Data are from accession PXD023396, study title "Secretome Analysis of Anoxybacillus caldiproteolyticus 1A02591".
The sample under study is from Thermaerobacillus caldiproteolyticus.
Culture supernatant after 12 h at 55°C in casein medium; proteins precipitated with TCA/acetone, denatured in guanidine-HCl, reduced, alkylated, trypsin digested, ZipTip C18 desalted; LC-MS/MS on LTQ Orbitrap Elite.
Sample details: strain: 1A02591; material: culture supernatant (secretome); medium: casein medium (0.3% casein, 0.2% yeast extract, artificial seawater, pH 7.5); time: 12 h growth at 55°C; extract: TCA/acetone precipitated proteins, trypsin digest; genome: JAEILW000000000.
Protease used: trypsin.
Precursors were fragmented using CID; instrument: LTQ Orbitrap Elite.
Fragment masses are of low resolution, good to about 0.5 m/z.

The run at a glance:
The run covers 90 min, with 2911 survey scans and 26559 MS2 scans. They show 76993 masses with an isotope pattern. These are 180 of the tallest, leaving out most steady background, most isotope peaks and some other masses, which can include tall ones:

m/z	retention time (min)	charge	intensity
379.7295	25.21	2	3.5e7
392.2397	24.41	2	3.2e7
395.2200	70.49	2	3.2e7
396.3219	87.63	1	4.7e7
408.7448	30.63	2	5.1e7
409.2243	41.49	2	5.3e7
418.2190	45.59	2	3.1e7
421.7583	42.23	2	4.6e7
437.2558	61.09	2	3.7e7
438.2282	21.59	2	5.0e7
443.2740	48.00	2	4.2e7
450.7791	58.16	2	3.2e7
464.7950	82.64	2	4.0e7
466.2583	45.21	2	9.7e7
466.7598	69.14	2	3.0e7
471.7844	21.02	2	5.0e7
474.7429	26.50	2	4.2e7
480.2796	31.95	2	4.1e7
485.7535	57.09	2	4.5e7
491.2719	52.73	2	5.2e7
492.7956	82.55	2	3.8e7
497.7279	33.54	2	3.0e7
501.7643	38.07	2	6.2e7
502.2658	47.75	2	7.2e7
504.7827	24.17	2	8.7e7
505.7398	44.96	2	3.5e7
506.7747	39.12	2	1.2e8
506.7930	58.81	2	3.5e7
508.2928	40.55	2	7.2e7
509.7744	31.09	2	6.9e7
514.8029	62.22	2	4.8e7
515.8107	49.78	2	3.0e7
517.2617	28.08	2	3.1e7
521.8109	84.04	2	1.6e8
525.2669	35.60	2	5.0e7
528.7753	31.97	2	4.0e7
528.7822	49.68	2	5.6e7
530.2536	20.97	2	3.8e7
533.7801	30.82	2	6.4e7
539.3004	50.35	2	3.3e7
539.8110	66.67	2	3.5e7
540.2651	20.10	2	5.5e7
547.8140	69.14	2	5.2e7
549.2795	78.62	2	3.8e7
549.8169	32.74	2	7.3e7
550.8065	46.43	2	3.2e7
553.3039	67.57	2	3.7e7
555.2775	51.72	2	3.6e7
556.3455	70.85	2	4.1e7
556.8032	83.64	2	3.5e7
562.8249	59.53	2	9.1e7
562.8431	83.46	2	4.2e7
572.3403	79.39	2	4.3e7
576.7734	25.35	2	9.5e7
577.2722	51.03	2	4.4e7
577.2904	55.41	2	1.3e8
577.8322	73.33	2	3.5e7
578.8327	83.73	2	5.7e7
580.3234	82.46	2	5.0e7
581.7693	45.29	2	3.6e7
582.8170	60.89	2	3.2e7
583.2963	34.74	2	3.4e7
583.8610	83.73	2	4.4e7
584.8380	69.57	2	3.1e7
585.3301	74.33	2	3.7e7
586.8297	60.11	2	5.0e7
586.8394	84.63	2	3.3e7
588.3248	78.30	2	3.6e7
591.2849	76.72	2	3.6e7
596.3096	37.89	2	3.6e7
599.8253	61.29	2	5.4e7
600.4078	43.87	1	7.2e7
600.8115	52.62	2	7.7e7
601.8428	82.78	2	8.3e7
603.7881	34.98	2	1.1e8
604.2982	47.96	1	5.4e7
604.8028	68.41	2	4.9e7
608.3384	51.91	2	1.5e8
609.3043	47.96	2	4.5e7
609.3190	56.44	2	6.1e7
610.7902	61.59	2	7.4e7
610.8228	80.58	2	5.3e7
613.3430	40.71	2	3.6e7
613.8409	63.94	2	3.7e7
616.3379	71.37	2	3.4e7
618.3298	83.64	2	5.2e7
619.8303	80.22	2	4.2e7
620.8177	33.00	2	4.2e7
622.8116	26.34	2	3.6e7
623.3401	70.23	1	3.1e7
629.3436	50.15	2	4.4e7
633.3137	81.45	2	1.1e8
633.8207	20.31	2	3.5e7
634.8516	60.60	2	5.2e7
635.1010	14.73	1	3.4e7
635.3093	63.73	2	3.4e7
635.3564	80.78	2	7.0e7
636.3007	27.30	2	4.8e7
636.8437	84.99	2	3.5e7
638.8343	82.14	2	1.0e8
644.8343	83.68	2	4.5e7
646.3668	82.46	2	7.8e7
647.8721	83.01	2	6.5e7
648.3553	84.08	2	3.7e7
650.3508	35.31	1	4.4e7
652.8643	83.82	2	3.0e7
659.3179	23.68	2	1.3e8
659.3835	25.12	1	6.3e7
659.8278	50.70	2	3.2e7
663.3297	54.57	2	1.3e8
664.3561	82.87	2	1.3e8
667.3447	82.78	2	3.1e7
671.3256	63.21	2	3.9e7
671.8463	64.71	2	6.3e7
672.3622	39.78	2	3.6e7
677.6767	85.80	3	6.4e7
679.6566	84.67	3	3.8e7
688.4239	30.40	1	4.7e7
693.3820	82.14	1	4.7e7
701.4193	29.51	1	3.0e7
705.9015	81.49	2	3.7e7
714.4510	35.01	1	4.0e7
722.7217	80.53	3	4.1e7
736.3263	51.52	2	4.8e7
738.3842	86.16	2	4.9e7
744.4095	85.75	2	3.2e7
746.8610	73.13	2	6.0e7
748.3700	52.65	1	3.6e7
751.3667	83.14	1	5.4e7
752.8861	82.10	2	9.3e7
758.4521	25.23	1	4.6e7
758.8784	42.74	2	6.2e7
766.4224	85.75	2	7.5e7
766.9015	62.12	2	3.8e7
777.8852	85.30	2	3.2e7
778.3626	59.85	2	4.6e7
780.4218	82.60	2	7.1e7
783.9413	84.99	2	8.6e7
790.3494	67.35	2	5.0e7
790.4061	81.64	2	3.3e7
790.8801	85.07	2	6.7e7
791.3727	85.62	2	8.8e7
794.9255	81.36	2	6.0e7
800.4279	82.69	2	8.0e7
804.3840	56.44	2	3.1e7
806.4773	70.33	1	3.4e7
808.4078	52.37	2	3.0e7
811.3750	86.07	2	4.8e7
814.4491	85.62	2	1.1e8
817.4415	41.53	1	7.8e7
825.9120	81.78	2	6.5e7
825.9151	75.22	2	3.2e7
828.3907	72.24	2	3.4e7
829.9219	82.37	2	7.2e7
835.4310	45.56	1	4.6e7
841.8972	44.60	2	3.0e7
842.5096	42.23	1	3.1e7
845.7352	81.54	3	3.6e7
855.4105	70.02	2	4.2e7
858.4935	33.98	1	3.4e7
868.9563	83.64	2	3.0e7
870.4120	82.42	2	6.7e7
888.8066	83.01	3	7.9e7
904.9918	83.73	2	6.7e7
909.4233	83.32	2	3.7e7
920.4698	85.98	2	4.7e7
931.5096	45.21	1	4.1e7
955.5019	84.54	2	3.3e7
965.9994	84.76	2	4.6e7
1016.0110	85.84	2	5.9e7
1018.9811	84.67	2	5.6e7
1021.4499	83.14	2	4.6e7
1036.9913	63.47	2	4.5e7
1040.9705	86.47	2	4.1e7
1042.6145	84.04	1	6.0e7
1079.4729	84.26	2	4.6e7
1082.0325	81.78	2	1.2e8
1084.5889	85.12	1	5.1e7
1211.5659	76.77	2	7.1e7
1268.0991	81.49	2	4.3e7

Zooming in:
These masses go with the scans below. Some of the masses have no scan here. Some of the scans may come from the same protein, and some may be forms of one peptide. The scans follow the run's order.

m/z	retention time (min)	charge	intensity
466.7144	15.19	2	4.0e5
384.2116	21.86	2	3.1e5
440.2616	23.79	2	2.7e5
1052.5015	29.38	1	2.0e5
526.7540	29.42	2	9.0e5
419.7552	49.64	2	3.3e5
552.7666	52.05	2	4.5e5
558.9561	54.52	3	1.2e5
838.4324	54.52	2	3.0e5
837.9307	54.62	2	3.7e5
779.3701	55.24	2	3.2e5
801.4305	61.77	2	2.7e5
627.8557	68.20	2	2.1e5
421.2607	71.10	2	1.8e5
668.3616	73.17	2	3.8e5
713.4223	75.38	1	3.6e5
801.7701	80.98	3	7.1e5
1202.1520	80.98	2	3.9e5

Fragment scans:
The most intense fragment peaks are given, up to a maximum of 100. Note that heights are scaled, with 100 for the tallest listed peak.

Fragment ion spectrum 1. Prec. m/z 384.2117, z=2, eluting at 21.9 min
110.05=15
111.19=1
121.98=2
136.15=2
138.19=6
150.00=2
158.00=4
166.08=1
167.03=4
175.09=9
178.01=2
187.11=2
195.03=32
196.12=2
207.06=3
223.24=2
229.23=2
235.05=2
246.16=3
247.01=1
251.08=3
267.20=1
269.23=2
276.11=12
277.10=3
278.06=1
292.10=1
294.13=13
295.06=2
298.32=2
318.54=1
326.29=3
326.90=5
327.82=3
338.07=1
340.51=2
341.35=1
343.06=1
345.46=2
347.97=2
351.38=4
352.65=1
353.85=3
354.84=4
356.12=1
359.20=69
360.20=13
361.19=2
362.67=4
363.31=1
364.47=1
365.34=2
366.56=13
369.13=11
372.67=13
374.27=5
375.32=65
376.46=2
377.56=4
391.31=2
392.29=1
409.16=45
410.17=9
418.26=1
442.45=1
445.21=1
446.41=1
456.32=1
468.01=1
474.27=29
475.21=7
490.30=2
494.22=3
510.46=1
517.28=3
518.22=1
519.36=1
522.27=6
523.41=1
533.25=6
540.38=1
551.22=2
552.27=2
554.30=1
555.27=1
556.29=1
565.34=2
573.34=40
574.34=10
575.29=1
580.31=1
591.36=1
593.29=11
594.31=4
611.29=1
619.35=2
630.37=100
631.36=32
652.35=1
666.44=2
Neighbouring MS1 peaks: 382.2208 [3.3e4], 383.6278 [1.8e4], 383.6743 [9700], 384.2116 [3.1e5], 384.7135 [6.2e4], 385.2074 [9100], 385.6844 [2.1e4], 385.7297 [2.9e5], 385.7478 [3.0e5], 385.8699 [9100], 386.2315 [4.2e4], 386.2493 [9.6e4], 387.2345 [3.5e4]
Plausible peptides:
1) HGVDIAR - high, 99%
Source protein: Cobalt-precorrin 5A hydrolase (HNR31_002702, A0A7V9Z8I6, Thermaerobacillus caldiproteolyticus)
Fragment matches: 630.37 (y6), 359.20 (y3), 375.32 (prec-H2O²⁺), 409.16 (b4), 573.34 (y5), 631.36 (y6 iso1), 195.03 (b2), 474.27 (y4), 360.20 (y3 iso1), 294.13 (b3), 276.11 (b3-H2O), 593.29 (b6), 574.34 (y5 iso1), 410.17 (b4 iso1), 175.09 (y1), 475.21 (y4 iso1), 522.27 (b5), 167.03 (a2), 594.31 (b6 iso1), 494.22 (a5), 246.16 (y2), 523.41 (b5 iso1)

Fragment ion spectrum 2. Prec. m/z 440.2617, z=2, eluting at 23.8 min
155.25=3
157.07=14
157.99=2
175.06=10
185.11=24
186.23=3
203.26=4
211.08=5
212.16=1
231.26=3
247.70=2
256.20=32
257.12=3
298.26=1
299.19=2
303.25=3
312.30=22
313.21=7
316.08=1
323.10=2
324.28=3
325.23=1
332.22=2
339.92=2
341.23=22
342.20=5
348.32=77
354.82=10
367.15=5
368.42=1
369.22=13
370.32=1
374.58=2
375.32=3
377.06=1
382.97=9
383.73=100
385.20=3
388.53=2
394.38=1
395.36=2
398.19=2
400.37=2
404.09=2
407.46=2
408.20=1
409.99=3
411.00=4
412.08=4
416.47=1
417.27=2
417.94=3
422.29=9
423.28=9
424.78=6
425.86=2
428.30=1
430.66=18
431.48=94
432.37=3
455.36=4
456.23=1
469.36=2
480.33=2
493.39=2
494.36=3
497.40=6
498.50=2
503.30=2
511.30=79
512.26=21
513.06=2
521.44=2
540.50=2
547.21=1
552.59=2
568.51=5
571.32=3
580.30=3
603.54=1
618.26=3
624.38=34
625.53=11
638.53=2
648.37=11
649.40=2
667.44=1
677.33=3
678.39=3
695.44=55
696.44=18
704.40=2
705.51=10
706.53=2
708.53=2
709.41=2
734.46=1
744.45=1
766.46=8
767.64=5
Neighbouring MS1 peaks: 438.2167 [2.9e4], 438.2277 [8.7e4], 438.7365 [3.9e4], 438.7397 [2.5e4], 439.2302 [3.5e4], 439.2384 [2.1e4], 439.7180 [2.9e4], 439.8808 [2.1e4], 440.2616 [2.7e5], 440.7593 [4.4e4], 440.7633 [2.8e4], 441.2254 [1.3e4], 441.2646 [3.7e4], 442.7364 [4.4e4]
Plausible peptides:
1) IAAIQAHR - high, 99%
Source protein: Bacillithiol biosynthesis deacetylase BshB2 (HNR31_003275, A0A7V9Z9E8, Thermaerobacillus caldiproteolyticus)
Fragment matches: 383.73 (y7²⁺), 431.48 (prec-H2O²⁺), 511.30 (y4), 348.32 (y6²⁺), 695.44 (y6), 624.38 (y5), 256.20 (b3), 185.11 (b2), 341.23 (a4), 312.30 (y2), 512.26 (y4 iso1), 696.44 (y6 iso1), 157.07 (a2 or y1-H2O), 369.22 (b4), 625.53 (y5 iso1), 175.06 (y1), 705.51 (b7), 766.46 (y7), 497.40 (b5), 568.51 (b6), 767.64 (y7 iso1), 469.36 (a5), 706.53 (b7 iso1), 498.50 (b5 iso1), 370.32 (b4 iso1)

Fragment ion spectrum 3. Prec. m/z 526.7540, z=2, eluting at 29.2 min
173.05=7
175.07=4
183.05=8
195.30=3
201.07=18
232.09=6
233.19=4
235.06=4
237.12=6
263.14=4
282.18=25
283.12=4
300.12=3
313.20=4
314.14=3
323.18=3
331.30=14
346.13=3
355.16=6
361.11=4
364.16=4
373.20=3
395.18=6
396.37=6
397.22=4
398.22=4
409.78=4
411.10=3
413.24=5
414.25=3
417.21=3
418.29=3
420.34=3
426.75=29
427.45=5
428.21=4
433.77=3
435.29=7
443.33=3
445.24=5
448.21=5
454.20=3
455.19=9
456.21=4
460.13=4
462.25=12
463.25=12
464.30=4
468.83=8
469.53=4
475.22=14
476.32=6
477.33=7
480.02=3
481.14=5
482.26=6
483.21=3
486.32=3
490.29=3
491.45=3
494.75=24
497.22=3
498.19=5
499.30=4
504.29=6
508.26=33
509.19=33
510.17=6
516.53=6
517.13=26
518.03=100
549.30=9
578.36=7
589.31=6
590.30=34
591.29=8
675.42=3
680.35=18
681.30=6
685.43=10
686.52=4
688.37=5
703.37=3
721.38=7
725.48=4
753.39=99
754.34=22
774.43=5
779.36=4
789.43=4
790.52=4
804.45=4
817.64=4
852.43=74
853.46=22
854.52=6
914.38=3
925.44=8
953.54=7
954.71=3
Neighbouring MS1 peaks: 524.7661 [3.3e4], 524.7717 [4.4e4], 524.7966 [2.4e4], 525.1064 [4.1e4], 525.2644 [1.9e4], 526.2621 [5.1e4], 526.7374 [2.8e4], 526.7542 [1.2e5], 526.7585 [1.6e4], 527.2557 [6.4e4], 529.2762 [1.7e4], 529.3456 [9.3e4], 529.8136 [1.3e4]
Plausible peptides:
1) VTVYDNEGR - high, 99%
Source protein: YbbR domain-containing protein (HNR31_003069, A0A7V9Z908, Thermaerobacillus caldiproteolyticus)
Fragment matches: 518.03 (prec-H2O²⁺), 753.39 (y6), 852.43 (y7), 590.30 (y5), 426.75 (y7²⁺), 282.18 (b3-H2O), 754.34 (y6 iso1), 853.46 (y7 iso1), 201.07 (b2), 475.22 (y4), 183.05 (b2-H2O), 591.29 (y5 iso1), 578.36 (b5), 953.54 (y8), 476.32 (y4 iso1), 232.09 (y2), 445.24 (b4-H2O), 361.11 (y3), 175.07 (y1), 804.45 (b7-NH3), 300.12 (b3), 954.71 (y8 iso1)

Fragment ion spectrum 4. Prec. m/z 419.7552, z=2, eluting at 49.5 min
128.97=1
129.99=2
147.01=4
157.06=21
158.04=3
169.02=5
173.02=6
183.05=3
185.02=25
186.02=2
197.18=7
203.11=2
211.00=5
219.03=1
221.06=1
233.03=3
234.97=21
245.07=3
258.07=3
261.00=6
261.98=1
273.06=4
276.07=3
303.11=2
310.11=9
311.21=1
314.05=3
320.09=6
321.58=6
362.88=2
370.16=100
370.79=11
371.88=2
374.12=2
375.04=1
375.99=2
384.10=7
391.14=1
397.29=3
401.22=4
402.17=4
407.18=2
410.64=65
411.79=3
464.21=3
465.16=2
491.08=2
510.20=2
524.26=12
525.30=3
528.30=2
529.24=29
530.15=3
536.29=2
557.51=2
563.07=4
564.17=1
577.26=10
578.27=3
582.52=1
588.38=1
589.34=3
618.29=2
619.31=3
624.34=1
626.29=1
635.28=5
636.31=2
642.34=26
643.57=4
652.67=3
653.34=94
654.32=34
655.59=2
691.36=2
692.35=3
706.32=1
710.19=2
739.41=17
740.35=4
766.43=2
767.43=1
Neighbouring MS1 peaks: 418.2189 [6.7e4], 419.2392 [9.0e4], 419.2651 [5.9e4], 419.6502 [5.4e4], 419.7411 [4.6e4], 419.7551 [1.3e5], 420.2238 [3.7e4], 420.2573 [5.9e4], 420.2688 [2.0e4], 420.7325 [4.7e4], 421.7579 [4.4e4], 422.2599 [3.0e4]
Plausible peptides:
1) VPLPEGVK - fairly high, 85%
Source protein: YbbR domain-containing protein (HNR31_003069, A0A7V9Z908, Thermaerobacillus caldiproteolyticus)
Fragment matches: 370.16 (y7²⁺), 410.64 (prec-H2O²⁺), 529.24 (y5), 642.34 (y6), 739.41 (y7), 310.11 (b3), 197.18 (b2), 169.02 (a2), 740.35 (y7 iso1), 147.01 (y1), 530.15 (y5 iso1), 692.35 (b7), 303.11 (y3)

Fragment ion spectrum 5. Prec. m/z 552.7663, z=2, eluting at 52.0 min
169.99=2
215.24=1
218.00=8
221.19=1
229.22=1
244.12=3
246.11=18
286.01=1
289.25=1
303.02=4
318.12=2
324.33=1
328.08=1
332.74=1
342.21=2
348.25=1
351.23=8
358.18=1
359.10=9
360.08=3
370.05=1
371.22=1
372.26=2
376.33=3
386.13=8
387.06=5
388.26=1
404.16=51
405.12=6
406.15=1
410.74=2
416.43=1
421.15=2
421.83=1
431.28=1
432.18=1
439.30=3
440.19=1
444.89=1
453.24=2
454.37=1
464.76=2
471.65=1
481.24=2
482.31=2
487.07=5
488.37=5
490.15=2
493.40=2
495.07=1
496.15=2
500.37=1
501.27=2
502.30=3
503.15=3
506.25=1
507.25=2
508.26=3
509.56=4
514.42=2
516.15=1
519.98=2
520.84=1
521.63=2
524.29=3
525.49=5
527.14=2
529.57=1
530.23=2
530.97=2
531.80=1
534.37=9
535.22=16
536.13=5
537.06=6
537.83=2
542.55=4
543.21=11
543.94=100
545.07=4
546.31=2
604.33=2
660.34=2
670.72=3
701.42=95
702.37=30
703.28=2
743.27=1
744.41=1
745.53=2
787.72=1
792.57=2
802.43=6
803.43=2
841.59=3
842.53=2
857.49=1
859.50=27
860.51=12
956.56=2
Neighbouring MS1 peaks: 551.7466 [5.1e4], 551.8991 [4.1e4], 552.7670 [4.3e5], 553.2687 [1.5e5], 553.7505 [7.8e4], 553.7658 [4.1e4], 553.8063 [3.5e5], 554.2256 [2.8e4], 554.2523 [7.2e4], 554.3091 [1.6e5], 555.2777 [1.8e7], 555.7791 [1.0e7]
Plausible peptides:
1) NMGTPPFANR - high, 99%
Source protein: Bacillithiol biosynthesis deacetylase BshB2 (HNR31_003275, A0A7V9Z9E8, Thermaerobacillus caldiproteolyticus)
Fragment matches: 543.94 (prec-H2O²⁺), 701.42 (y6), 404.16 (b4), 702.37 (y6 iso1), 859.50 (y8), 246.11 (b2), 860.51 (y8 iso1), 218.00 (a2), 386.13 (b4-H2O), 351.23 (y6²⁺), 405.12 (b4 iso1), 802.43 (y7), 303.02 (b3), 507.25 (y4), 803.43 (y7 iso1), 604.33 (y5), 342.21 (y3-H2O)

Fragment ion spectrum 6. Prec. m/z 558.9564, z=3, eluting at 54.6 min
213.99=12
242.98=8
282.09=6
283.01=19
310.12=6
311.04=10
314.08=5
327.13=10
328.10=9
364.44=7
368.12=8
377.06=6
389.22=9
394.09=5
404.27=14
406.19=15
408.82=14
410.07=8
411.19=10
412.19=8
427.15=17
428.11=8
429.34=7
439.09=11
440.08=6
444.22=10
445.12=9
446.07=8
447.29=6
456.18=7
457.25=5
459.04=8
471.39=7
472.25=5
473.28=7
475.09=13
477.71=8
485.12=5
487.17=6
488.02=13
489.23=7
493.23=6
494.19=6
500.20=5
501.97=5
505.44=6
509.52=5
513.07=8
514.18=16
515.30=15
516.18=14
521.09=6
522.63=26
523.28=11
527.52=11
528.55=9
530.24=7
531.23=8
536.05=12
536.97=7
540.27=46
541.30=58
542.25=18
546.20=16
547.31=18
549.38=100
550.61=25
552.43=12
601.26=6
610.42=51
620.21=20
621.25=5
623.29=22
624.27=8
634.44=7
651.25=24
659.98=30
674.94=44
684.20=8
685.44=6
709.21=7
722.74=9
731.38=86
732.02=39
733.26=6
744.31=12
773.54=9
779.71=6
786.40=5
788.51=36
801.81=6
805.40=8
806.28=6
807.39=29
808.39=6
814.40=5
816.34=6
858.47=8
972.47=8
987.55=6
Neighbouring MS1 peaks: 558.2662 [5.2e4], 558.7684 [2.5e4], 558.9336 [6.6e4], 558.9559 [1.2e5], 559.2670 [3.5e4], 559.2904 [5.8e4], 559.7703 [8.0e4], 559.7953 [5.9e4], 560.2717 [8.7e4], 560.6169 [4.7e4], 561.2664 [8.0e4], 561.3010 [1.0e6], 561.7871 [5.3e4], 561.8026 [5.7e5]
Plausible peptides:
1) VNLEGAKETIEQESK - high, 98%
Source protein: YbbR domain-containing protein (HNR31_003069, A0A7V9Z908, Thermaerobacillus caldiproteolyticus)
Fragment matches: 731.38 (y13²⁺), 610.42 (y11²⁺), 674.94 (y12²⁺), 788.51 (y14²⁺), 620.21 (y5), 546.20 (y9²⁺), 213.99 (b2), 327.13 (b3), 456.18 (b4), 621.25 (y5 iso1)

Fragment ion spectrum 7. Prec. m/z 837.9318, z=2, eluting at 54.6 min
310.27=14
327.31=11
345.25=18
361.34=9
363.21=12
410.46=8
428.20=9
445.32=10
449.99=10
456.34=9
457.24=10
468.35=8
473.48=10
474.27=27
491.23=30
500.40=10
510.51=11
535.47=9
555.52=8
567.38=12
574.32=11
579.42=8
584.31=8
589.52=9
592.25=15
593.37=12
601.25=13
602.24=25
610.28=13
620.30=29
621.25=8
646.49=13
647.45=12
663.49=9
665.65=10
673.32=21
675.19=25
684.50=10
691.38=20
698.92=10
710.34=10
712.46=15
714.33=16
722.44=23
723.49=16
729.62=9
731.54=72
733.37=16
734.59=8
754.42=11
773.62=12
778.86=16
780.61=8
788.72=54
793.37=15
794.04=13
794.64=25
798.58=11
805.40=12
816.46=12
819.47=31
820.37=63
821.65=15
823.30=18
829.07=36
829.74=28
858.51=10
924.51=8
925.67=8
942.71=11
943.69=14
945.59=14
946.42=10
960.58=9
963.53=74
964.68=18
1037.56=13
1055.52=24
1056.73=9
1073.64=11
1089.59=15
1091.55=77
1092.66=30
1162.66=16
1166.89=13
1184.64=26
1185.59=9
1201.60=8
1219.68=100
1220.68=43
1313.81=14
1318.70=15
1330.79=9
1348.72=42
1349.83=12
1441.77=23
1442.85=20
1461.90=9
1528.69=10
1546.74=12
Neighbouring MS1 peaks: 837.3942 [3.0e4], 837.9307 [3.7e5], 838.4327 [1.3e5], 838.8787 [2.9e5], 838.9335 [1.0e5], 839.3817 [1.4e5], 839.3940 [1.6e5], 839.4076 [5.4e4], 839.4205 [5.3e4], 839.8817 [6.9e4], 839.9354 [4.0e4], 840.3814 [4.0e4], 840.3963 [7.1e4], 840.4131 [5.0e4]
Same neutral mass as scan 6, in a different charge state and at about the same time. Recurring here: that scan's b3, b4, y5, y13²⁺ and y14²⁺.
Plausible peptides:
1) VNLEGAKETIEQESK - high, 99%
Source protein: YbbR domain-containing protein (HNR31_003069, A0A7V9Z908, Thermaerobacillus caldiproteolyticus)
Fragment matches: 1219.68 (y11), 1091.55 (y9), 963.53 (y8), 731.54 (y13²⁺), 788.72 (y14²⁺), 1220.68 (y11 iso1), 1348.72 (y12), 829.07 (prec-H2O²⁺), 1092.66 (y9 iso1), 491.23 (y4), 620.30 (y5), 474.27 (y4-NH3), 1184.64 (b11), 1055.52 (b10), 1441.77 (b13), 1442.85 (b13 iso1), 964.68 (y8 iso1), 345.25 (y3-H2O), 733.37 (y6), 1162.66 (y10), 712.46 (b7), 310.27 (b3-NH3), 1037.56 (b10-H2O), 567.38 (b6-NH3), 816.46 (y7-H2O), 1349.83 (y12 iso1), 363.21 (y3), 327.31 (b3), 1528.69 (b14), 428.20 (a4), 456.34 (b4), 1461.90 (y13), 1185.59 (b11 iso1), 584.31 (b6), 1201.60 (y11-H2O), 621.25 (y5 iso1), 924.51 (b9-H2O)

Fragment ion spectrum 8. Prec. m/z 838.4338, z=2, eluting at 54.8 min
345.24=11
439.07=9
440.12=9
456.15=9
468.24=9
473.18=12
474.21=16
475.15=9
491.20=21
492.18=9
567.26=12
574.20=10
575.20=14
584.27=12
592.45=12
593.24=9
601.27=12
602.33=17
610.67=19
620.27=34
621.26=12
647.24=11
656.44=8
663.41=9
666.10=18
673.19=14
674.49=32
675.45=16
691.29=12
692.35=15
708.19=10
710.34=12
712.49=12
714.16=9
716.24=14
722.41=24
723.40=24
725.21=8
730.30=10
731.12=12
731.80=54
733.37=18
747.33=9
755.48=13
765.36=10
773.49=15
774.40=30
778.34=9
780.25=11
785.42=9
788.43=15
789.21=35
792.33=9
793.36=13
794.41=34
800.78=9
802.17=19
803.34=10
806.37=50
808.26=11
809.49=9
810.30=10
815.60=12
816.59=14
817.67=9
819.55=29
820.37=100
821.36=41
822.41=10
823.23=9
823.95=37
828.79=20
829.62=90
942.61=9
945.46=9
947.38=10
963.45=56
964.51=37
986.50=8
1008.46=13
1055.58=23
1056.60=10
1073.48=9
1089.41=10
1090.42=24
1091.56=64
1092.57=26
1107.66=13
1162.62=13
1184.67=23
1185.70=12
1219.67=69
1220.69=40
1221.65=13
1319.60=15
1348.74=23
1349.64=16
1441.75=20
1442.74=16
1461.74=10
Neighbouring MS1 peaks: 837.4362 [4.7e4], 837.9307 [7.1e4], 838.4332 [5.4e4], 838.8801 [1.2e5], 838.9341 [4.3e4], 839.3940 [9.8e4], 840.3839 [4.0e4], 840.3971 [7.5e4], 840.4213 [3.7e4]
Plausible peptides:
1) VNLEGAKETIEQESK via the M+1 peak - high, 99%
Source protein: YbbR domain-containing protein (HNR31_003069, A0A7V9Z908, Thermaerobacillus caldiproteolyticus)
Fragment matches: 1219.67 (y11), 1091.56 (y9), 963.45 (y8), 731.80 (y13²⁺), 1220.69 (y11 iso1), 964.51 (y8 iso1), 620.27 (y5), 1092.57 (y9 iso1), 1055.58 (b10), 1184.67 (b11), 1348.74 (y12), 491.20 (y4), 1441.75 (b13), 733.37 (y6), 1349.64 (y12 iso1), 1442.74 (b13 iso1), 474.21 (y4-NH3), 788.43 (y14²⁺), 1162.62 (y10), 1185.70 (b11 iso1), 584.27 (b6), 567.26 (b6-NH3), 712.49 (b7), 621.26 (y5 iso1), 1056.60 (b10 iso1), 1461.74 (y13), 492.18 (y4 iso1), 945.46 (y8-H2O), 456.15 (b4)

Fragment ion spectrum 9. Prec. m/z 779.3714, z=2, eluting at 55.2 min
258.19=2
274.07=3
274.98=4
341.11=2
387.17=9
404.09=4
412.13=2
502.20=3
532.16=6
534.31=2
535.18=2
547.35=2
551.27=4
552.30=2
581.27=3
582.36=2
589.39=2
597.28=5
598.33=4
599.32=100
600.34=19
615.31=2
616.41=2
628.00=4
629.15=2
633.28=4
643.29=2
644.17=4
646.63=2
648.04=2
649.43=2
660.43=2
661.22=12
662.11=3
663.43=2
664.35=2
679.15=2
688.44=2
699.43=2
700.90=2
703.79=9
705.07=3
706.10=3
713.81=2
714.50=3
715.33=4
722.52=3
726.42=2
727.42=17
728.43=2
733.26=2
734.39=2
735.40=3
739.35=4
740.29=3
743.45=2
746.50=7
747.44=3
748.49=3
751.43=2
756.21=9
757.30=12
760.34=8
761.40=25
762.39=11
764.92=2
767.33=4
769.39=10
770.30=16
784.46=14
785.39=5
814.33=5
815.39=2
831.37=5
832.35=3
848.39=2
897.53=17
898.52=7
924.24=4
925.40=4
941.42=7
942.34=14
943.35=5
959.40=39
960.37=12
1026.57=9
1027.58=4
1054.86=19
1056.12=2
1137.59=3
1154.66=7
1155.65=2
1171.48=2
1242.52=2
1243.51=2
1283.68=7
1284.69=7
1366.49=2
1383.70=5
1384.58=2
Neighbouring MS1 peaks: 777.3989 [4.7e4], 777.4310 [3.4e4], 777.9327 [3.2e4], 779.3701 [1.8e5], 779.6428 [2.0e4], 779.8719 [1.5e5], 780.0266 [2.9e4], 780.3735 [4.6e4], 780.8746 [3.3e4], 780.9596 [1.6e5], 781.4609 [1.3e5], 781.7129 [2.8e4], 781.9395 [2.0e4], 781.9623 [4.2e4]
Plausible peptides:
1) NC[Carbamidomethyl]EQELGQPDIVR - high, 99%
Source protein: Bacillithiol biosynthesis deacetylase BshB2 (HNR31_003275, A0A7V9Z9E8, Thermaerobacillus caldiproteolyticus)
Fragment matches: 599.32 (y5), 959.40 (b8), 600.34 (y5 iso1), 897.53 (y8), 727.42 (y6), 770.30 (prec-H2O²⁺), 942.34 (b8-NH3), 784.46 (y7), 757.30 (b6-NH3), 661.22 (b5), 960.37 (b8 iso1), 756.21 (b6-H2O), 1026.57 (y9), 387.17 (b3-NH3 or y3), 1283.68 (y11), 1154.66 (y10), 941.42 (b8-H2O), 898.52 (y8 iso1), 532.16 (b4), 785.39 (y7 iso1), 1383.70 (b12), 943.35 (b8-NH3 iso1), 814.33 (b7-NH3), 831.37 (b7), 1027.58 (y9 iso1), 404.09 (b3), 644.17 (b5-NH3), 633.28 (a5), 662.11 (b5 iso1), 832.35 (b7 iso1), 1137.59 (y10-NH3), 1171.48 (b10), 728.43 (y6 iso1), 643.29 (b5-H2O), 1155.65 (y10 iso1), 1384.58 (b12 iso1), 815.39 (b7-NH3 iso1)

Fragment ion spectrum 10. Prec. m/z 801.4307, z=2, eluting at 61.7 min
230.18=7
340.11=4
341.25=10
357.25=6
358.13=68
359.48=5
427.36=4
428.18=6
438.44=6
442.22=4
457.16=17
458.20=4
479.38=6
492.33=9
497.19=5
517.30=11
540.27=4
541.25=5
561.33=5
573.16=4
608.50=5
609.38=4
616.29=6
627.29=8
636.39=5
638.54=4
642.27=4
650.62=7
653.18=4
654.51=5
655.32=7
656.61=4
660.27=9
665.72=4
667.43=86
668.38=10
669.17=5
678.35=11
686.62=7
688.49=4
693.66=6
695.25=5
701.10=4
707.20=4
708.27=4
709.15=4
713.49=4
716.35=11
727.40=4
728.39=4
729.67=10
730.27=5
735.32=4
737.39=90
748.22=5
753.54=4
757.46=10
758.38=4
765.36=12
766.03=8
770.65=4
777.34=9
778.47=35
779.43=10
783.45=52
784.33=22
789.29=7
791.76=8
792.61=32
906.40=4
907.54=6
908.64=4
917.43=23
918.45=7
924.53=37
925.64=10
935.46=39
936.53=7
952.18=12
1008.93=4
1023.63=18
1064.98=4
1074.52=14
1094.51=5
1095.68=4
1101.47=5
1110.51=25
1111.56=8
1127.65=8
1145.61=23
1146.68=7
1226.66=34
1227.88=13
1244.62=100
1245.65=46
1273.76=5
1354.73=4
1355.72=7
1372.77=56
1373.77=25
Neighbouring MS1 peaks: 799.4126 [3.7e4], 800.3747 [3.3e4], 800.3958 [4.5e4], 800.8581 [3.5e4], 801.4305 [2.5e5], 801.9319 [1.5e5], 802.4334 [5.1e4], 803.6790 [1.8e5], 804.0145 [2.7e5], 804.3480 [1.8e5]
Plausible peptides:
1) VATGYSVEQPIVKPN - high, 99%
Source protein: YbbR domain-containing protein (HNR31_003069, A0A7V9Z908, Thermaerobacillus caldiproteolyticus)
Fragment matches: 1244.62 (b12), 667.43 (y6), 358.13 (y3), 1372.77 (b13), 1245.65 (b12 iso1), 935.46 (b9), 924.53 (y8), 778.47 (y7-NH3), 1226.66 (b12-H2O), 792.61 (prec-H2O²⁺), 1373.77 (b13 iso1), 1110.51 (y10), 917.43 (b9-H2O), 1145.61 (b11), 1023.63 (y9), 457.16 (y4), 678.35 (b7), 716.35 (y13²⁺), 341.25 (y3-NH3), 779.43 (y7-NH3 iso1), 668.38 (y6 iso1), 925.64 (y8 iso1), 492.33 (b5), 660.27 (b7-H2O), 1111.56 (y10 iso1), 1127.65 (b11-H2O), 230.18 (y2), 1146.68 (b11 iso1), 936.53 (b9 iso1), 1355.72 (b13-NH3), 561.33 (b6-H2O), 1273.76 (y11), 458.20 (y4 iso1), 1354.73 (b13-H2O)

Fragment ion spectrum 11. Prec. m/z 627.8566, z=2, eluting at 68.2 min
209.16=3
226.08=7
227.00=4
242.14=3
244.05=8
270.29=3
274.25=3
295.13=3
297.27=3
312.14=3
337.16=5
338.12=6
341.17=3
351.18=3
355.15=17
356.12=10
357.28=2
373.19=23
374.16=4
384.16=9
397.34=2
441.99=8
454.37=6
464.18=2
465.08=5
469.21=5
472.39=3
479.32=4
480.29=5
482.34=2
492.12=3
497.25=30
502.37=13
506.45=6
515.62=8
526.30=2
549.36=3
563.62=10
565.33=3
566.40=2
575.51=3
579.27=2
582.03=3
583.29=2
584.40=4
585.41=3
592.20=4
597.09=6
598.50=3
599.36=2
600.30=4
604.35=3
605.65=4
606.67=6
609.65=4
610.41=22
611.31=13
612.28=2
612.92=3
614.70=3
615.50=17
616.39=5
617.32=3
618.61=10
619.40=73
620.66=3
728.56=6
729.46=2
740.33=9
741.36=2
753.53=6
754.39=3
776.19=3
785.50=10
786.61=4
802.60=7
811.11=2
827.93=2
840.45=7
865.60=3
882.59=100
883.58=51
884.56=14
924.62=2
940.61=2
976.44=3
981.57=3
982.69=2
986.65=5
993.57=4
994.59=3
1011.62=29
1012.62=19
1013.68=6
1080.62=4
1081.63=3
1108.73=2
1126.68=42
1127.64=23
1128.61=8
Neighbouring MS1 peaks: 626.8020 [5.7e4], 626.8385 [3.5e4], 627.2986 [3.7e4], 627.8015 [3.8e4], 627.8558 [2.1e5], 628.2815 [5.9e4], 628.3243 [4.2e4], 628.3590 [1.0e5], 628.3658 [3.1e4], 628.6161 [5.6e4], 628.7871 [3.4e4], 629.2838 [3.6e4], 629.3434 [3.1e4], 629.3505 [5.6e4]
Plausible peptides:
1) KDEPGLLEVVR - high, 99%
Source protein: Cobalt-precorrin 5A hydrolase (HNR31_002702, A0A7V9Z8I6, Thermaerobacillus caldiproteolyticus)
Fragment matches: 882.59 (y8), 883.58 (y8 iso1), 1126.68 (y10), 1011.62 (y9), 1127.64 (y10 iso1), 373.19 (b3), 1012.62 (y9 iso1), 615.50 (y5), 355.15 (b3-H2O), 502.37 (y4), 785.50 (y7), 244.05 (b2), 226.08 (b2-H2O), 753.53 (b7), 728.56 (y6), 616.39 (y5 iso1), 1080.62 (b10), 993.57 (y9-H2O), 786.61 (y7 iso1), 374.16 (b3 iso1), 981.57 (b9), 274.25 (y2), 1081.63 (b10 iso1), 754.39 (b7 iso1), 982.69 (b9 iso1), 729.46 (y6 iso1), 1108.73 (y10-H2O)

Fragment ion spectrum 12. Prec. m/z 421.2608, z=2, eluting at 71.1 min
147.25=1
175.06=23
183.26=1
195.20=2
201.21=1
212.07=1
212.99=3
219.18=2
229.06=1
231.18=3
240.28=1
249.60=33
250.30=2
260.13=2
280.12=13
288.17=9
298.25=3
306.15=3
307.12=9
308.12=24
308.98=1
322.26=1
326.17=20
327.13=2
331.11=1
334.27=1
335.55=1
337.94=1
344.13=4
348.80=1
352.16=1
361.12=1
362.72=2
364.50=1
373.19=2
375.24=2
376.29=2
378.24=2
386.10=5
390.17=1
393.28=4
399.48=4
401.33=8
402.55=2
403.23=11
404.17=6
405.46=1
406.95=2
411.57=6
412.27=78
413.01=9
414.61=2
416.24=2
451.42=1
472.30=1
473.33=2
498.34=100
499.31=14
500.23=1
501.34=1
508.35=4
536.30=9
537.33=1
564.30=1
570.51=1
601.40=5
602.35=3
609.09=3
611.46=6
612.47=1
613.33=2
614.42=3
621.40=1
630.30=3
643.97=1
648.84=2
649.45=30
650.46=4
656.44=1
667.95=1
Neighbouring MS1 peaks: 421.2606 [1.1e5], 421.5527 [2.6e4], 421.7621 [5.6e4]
Plausible peptides:
1) ETLPLIR - fairly high, 95%
Source protein: Bacillithiol biosynthesis deacetylase BshB2 (HNR31_003275, A0A7V9Z9E8, Thermaerobacillus caldiproteolyticus)
Fragment matches: 498.34 (y4), 412.27 (prec-H2O²⁺), 249.60 (y4²⁺), 649.45 (b6-H2O), 175.06 (y1), 326.17 (b3-H2O), 499.31 (y4 iso1), 288.17 (y2), 536.30 (b5-H2O), 413.01 (prec-NH3²⁺), 401.33 (y3), 611.46 (y5), 650.46 (b6-H2O iso1), 344.13 (b3), 306.15 (y5²⁺), 231.18 (b2), 212.99 (b2-H2O), 612.47 (y5 iso1), 537.33 (b5-H2O iso1)

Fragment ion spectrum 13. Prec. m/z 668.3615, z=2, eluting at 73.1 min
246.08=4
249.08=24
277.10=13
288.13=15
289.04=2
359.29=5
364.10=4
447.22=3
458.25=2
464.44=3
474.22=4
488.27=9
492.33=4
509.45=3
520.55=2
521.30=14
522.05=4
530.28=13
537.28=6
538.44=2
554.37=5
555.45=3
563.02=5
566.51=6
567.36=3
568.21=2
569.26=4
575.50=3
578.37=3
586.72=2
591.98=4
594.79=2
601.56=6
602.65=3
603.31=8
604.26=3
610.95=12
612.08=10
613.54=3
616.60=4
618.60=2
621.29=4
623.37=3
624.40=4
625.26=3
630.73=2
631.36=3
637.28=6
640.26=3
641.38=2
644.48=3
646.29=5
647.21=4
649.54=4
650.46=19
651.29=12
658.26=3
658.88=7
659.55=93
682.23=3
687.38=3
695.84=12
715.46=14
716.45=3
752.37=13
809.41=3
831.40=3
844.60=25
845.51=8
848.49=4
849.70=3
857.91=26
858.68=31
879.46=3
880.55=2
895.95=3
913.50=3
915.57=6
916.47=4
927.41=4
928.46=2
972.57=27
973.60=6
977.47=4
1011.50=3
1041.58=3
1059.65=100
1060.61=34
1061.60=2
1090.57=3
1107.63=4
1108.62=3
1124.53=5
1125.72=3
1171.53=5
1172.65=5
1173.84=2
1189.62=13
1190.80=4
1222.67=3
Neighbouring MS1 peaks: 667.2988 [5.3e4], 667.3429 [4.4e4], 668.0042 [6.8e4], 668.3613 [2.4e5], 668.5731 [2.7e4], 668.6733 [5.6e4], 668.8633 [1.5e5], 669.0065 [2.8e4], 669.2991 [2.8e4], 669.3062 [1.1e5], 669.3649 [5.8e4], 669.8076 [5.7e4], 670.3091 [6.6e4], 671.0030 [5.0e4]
Plausible peptides:
1) LYSGAENLELVK - high, 99%
Source protein: Cobalt-precorrin 5A hydrolase (HNR31_002702, A0A7V9Z8I6, Thermaerobacillus caldiproteolyticus)
Fragment matches: 1059.65 (y10), 659.55 (prec-H2O²⁺), 1060.61 (y10 iso1), 972.57 (y9), 844.60 (y7), 249.08 (a2), 715.46 (y6), 521.30 (y10-H2O²⁺), 1189.62 (b11), 277.10 (b2), 530.28 (y10²⁺), 488.27 (y4), 603.31 (b6-H2O), 845.51 (y7 iso1), 601.56 (y5), 915.57 (y8), 973.60 (y9 iso1), 1172.65 (b11-NH3), 1171.53 (b11-H2O), 359.29 (y3), 1190.80 (b11 iso1), 977.47 (b9), 474.22 (b5-H2O), 492.33 (b5), 364.10 (b3), 246.08 (y2), 916.47 (y8 iso1), 848.49 (b8), 621.29 (b6), 716.45 (y6 iso1), 1222.67 (y11), 1041.58 (y10-H2O), 604.26 (b6-H2O iso1), 1090.57 (b10), 602.65 (y5 iso1), 831.40 (b8-NH3), 1173.84 (b11-NH3 iso1)

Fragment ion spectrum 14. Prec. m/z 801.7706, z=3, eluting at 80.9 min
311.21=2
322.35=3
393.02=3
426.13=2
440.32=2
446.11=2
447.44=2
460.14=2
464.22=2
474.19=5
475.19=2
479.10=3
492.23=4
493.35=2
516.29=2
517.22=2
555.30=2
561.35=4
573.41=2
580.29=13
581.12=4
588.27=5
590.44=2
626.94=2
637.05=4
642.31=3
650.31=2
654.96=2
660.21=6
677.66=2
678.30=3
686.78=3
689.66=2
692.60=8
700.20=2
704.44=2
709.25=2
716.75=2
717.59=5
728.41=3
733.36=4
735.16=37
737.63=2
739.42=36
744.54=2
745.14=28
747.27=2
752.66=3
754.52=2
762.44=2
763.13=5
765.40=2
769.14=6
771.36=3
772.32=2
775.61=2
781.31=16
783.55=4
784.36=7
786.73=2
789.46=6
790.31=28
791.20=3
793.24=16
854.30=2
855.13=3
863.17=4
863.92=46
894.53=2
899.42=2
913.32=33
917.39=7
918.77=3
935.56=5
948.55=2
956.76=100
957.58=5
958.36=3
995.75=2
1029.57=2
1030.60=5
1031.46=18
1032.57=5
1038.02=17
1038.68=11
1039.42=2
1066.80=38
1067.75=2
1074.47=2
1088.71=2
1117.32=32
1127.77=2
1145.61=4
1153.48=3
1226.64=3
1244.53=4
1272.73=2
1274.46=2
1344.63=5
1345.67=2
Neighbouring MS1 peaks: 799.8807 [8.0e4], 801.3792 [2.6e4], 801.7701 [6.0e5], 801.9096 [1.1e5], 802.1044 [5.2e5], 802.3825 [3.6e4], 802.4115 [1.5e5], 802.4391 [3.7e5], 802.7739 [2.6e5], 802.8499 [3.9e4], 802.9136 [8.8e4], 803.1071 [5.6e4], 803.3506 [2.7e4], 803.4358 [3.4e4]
Against scan 10, this peptide measures about 801.44 Da heavier. Shared peaks include scan 10's b5, b7, b9, b11 and b12. Moved by the same mass, divided by the ion's charge: that scan's y2 to 1031.46 (y10 here), y13²⁺ to 1117.32 (y21²⁺ here).
Plausible peptides:
1) VATGYSVEQPIVKPNMVTITGAK - high, 99%
Source protein: YbbR domain-containing protein (HNR31_003069, A0A7V9Z908, Thermaerobacillus caldiproteolyticus)
Fragment matches: 956.76 (y18²⁺), 863.92 (y16²⁺), 1066.80 (y20²⁺), 735.16 (y14²⁺), 913.32 (y17²⁺), 1117.32 (y21²⁺), 745.14 (y21³⁺), 1031.46 (y10), 1038.02 (y19²⁺), 580.29 (y11²⁺), 474.19 (b5-H2O), 935.56 (b9), 492.23 (b5), 561.35 (b6-H2O), 1244.53 (b12), 1145.61 (b11), 678.30 (b7), 311.21 (b4-H2O), 475.19 (b5-H2O iso1)

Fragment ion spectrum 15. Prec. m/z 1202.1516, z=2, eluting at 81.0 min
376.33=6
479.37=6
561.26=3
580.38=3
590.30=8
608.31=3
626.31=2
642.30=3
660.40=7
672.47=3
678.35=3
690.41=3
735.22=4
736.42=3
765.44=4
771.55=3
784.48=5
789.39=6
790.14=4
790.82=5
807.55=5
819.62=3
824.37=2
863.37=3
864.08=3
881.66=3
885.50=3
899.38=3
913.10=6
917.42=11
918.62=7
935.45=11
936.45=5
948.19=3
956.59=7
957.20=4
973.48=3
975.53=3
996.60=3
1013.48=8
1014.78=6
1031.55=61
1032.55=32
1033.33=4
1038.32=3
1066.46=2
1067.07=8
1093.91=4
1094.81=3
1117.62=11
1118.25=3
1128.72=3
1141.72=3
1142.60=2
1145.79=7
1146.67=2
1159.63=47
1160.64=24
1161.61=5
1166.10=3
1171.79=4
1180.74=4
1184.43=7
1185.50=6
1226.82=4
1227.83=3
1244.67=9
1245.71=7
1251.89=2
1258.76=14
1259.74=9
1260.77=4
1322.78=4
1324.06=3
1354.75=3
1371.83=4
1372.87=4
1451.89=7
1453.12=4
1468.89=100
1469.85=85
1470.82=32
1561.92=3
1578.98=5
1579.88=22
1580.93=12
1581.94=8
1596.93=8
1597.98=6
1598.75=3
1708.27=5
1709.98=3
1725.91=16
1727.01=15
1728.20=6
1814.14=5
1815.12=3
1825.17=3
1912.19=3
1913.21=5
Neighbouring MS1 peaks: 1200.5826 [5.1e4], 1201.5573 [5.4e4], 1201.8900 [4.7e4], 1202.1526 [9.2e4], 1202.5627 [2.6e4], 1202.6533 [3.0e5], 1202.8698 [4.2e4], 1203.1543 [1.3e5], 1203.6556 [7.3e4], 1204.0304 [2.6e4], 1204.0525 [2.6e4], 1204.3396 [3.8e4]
Same neutral mass as scan 14, in a different charge state and at about the same time. Recurring here: scan 14's b7, b9, b12, y10, y11²⁺, y17²⁺, y18²⁺ and y20²⁺.
Plausible peptides:
1) VATGYSVEQPIVKPNMVTITGAK - high, 99%
Source protein: YbbR domain-containing protein (HNR31_003069, A0A7V9Z908, Thermaerobacillus caldiproteolyticus)
Fragment matches: 1468.89 (y14), 1031.55 (y10), 1159.63 (y11), 1160.64 (y11 iso1), 1579.88 (y15-NH3), 1725.91 (y16), 1727.01 (y16 iso1), 1258.76 (y12), 1580.93 (y15-NH3 iso1), 917.42 (b9-H2O), 935.45 (b9), 1259.74 (y12 iso1), 1244.67 (b12), 1596.93 (y15), 1067.07 (y20²⁺), 1013.48 (y10-H2O), 590.30 (y6), 1245.71 (b12 iso1), 956.59 (y18²⁺), 660.40 (b7-H2O), 1597.98 (y15 iso1), 913.10 (y17²⁺), 376.33 (y4), 789.39 (b8-H2O), 936.45 (b9 iso1), 1578.98 (y15-H2O), 1372.87 (b13), 1371.83 (y13), 678.35 (b7), 580.38 (y11²⁺), 1825.17 (y17), 561.26 (b6-H2O), 672.47 (y7-NH3), 1141.72 (y11-H2O), 1912.19 (y18)

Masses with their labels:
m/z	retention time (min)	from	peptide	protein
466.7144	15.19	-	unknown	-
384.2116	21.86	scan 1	HGVDIAR	Cobalt-precorrin 5A hydrolase (A0A7V9Z8I6)
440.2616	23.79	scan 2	IAAIQAHR	Bacillithiol biosynthesis deacetylase BshB2 (A0A7V9Z9E8)
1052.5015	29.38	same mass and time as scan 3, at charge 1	VTVYDNEGR	YbbR domain-containing protein (A0A7V9Z908)
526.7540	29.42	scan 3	VTVYDNEGR	YbbR domain-containing protein (A0A7V9Z908)
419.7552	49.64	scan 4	VPLPEGVK	YbbR domain-containing protein (A0A7V9Z908)
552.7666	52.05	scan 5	NMGTPPFANR	Bacillithiol biosynthesis deacetylase BshB2 (A0A7V9Z9E8)
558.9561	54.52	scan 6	VNLEGAKETIEQESK	YbbR domain-containing protein (A0A7V9Z908)
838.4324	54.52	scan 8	VNLEGAKETIEQESK via the M+1 peak	YbbR domain-containing protein (A0A7V9Z908)
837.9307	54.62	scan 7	VNLEGAKETIEQESK	YbbR domain-containing protein (A0A7V9Z908)
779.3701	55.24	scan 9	NC[Carbamidomethyl]EQELGQPDIVR	Bacillithiol biosynthesis deacetylase BshB2 (A0A7V9Z9E8)
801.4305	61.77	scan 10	VATGYSVEQPIVKPN	YbbR domain-containing protein (A0A7V9Z908)
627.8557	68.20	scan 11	KDEPGLLEVVR	Cobalt-precorrin 5A hydrolase (A0A7V9Z8I6)
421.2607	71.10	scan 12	ETLPLIR	Bacillithiol biosynthesis deacetylase BshB2 (A0A7V9Z9E8)
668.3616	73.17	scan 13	LYSGAENLELVK	Cobalt-precorrin 5A hydrolase (A0A7V9Z8I6)
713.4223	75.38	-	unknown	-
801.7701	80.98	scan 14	VATGYSVEQPIVKPNMVTITGAK	YbbR domain-containing protein (A0A7V9Z908)
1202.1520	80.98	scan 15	VATGYSVEQPIVKPNMVTITGAK	YbbR domain-containing protein (A0A7V9Z908)

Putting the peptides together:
- Scans 1, 11 and 13: 3 peptides of Cobalt-precorrin 5A hydrolase (HNR31_002702, A0A7V9Z8I6, Thermaerobacillus caldiproteolyticus). These scans cover residues 10-16, 279-289 and 331-342 of its 357 residues.
- Scans 2, 5, 9 and 12: 4 peptides of Bacillithiol biosynthesis deacetylase BshB2 (HNR31_003275, A0A7V9Z9E8, Thermaerobacillus caldiproteolyticus). These scans cover residues 46-62, 155-167 and 177-184 of its 217 residues.
- Scans 3, 4, 6, 7, 8, 10, 14 and 15: 5 peptides of YbbR domain-containing protein (HNR31_003069, A0A7V9Z908, Thermaerobacillus caldiproteolyticus). These scans cover residues 154-176, 189-212 and 297-304 of its 416 residues.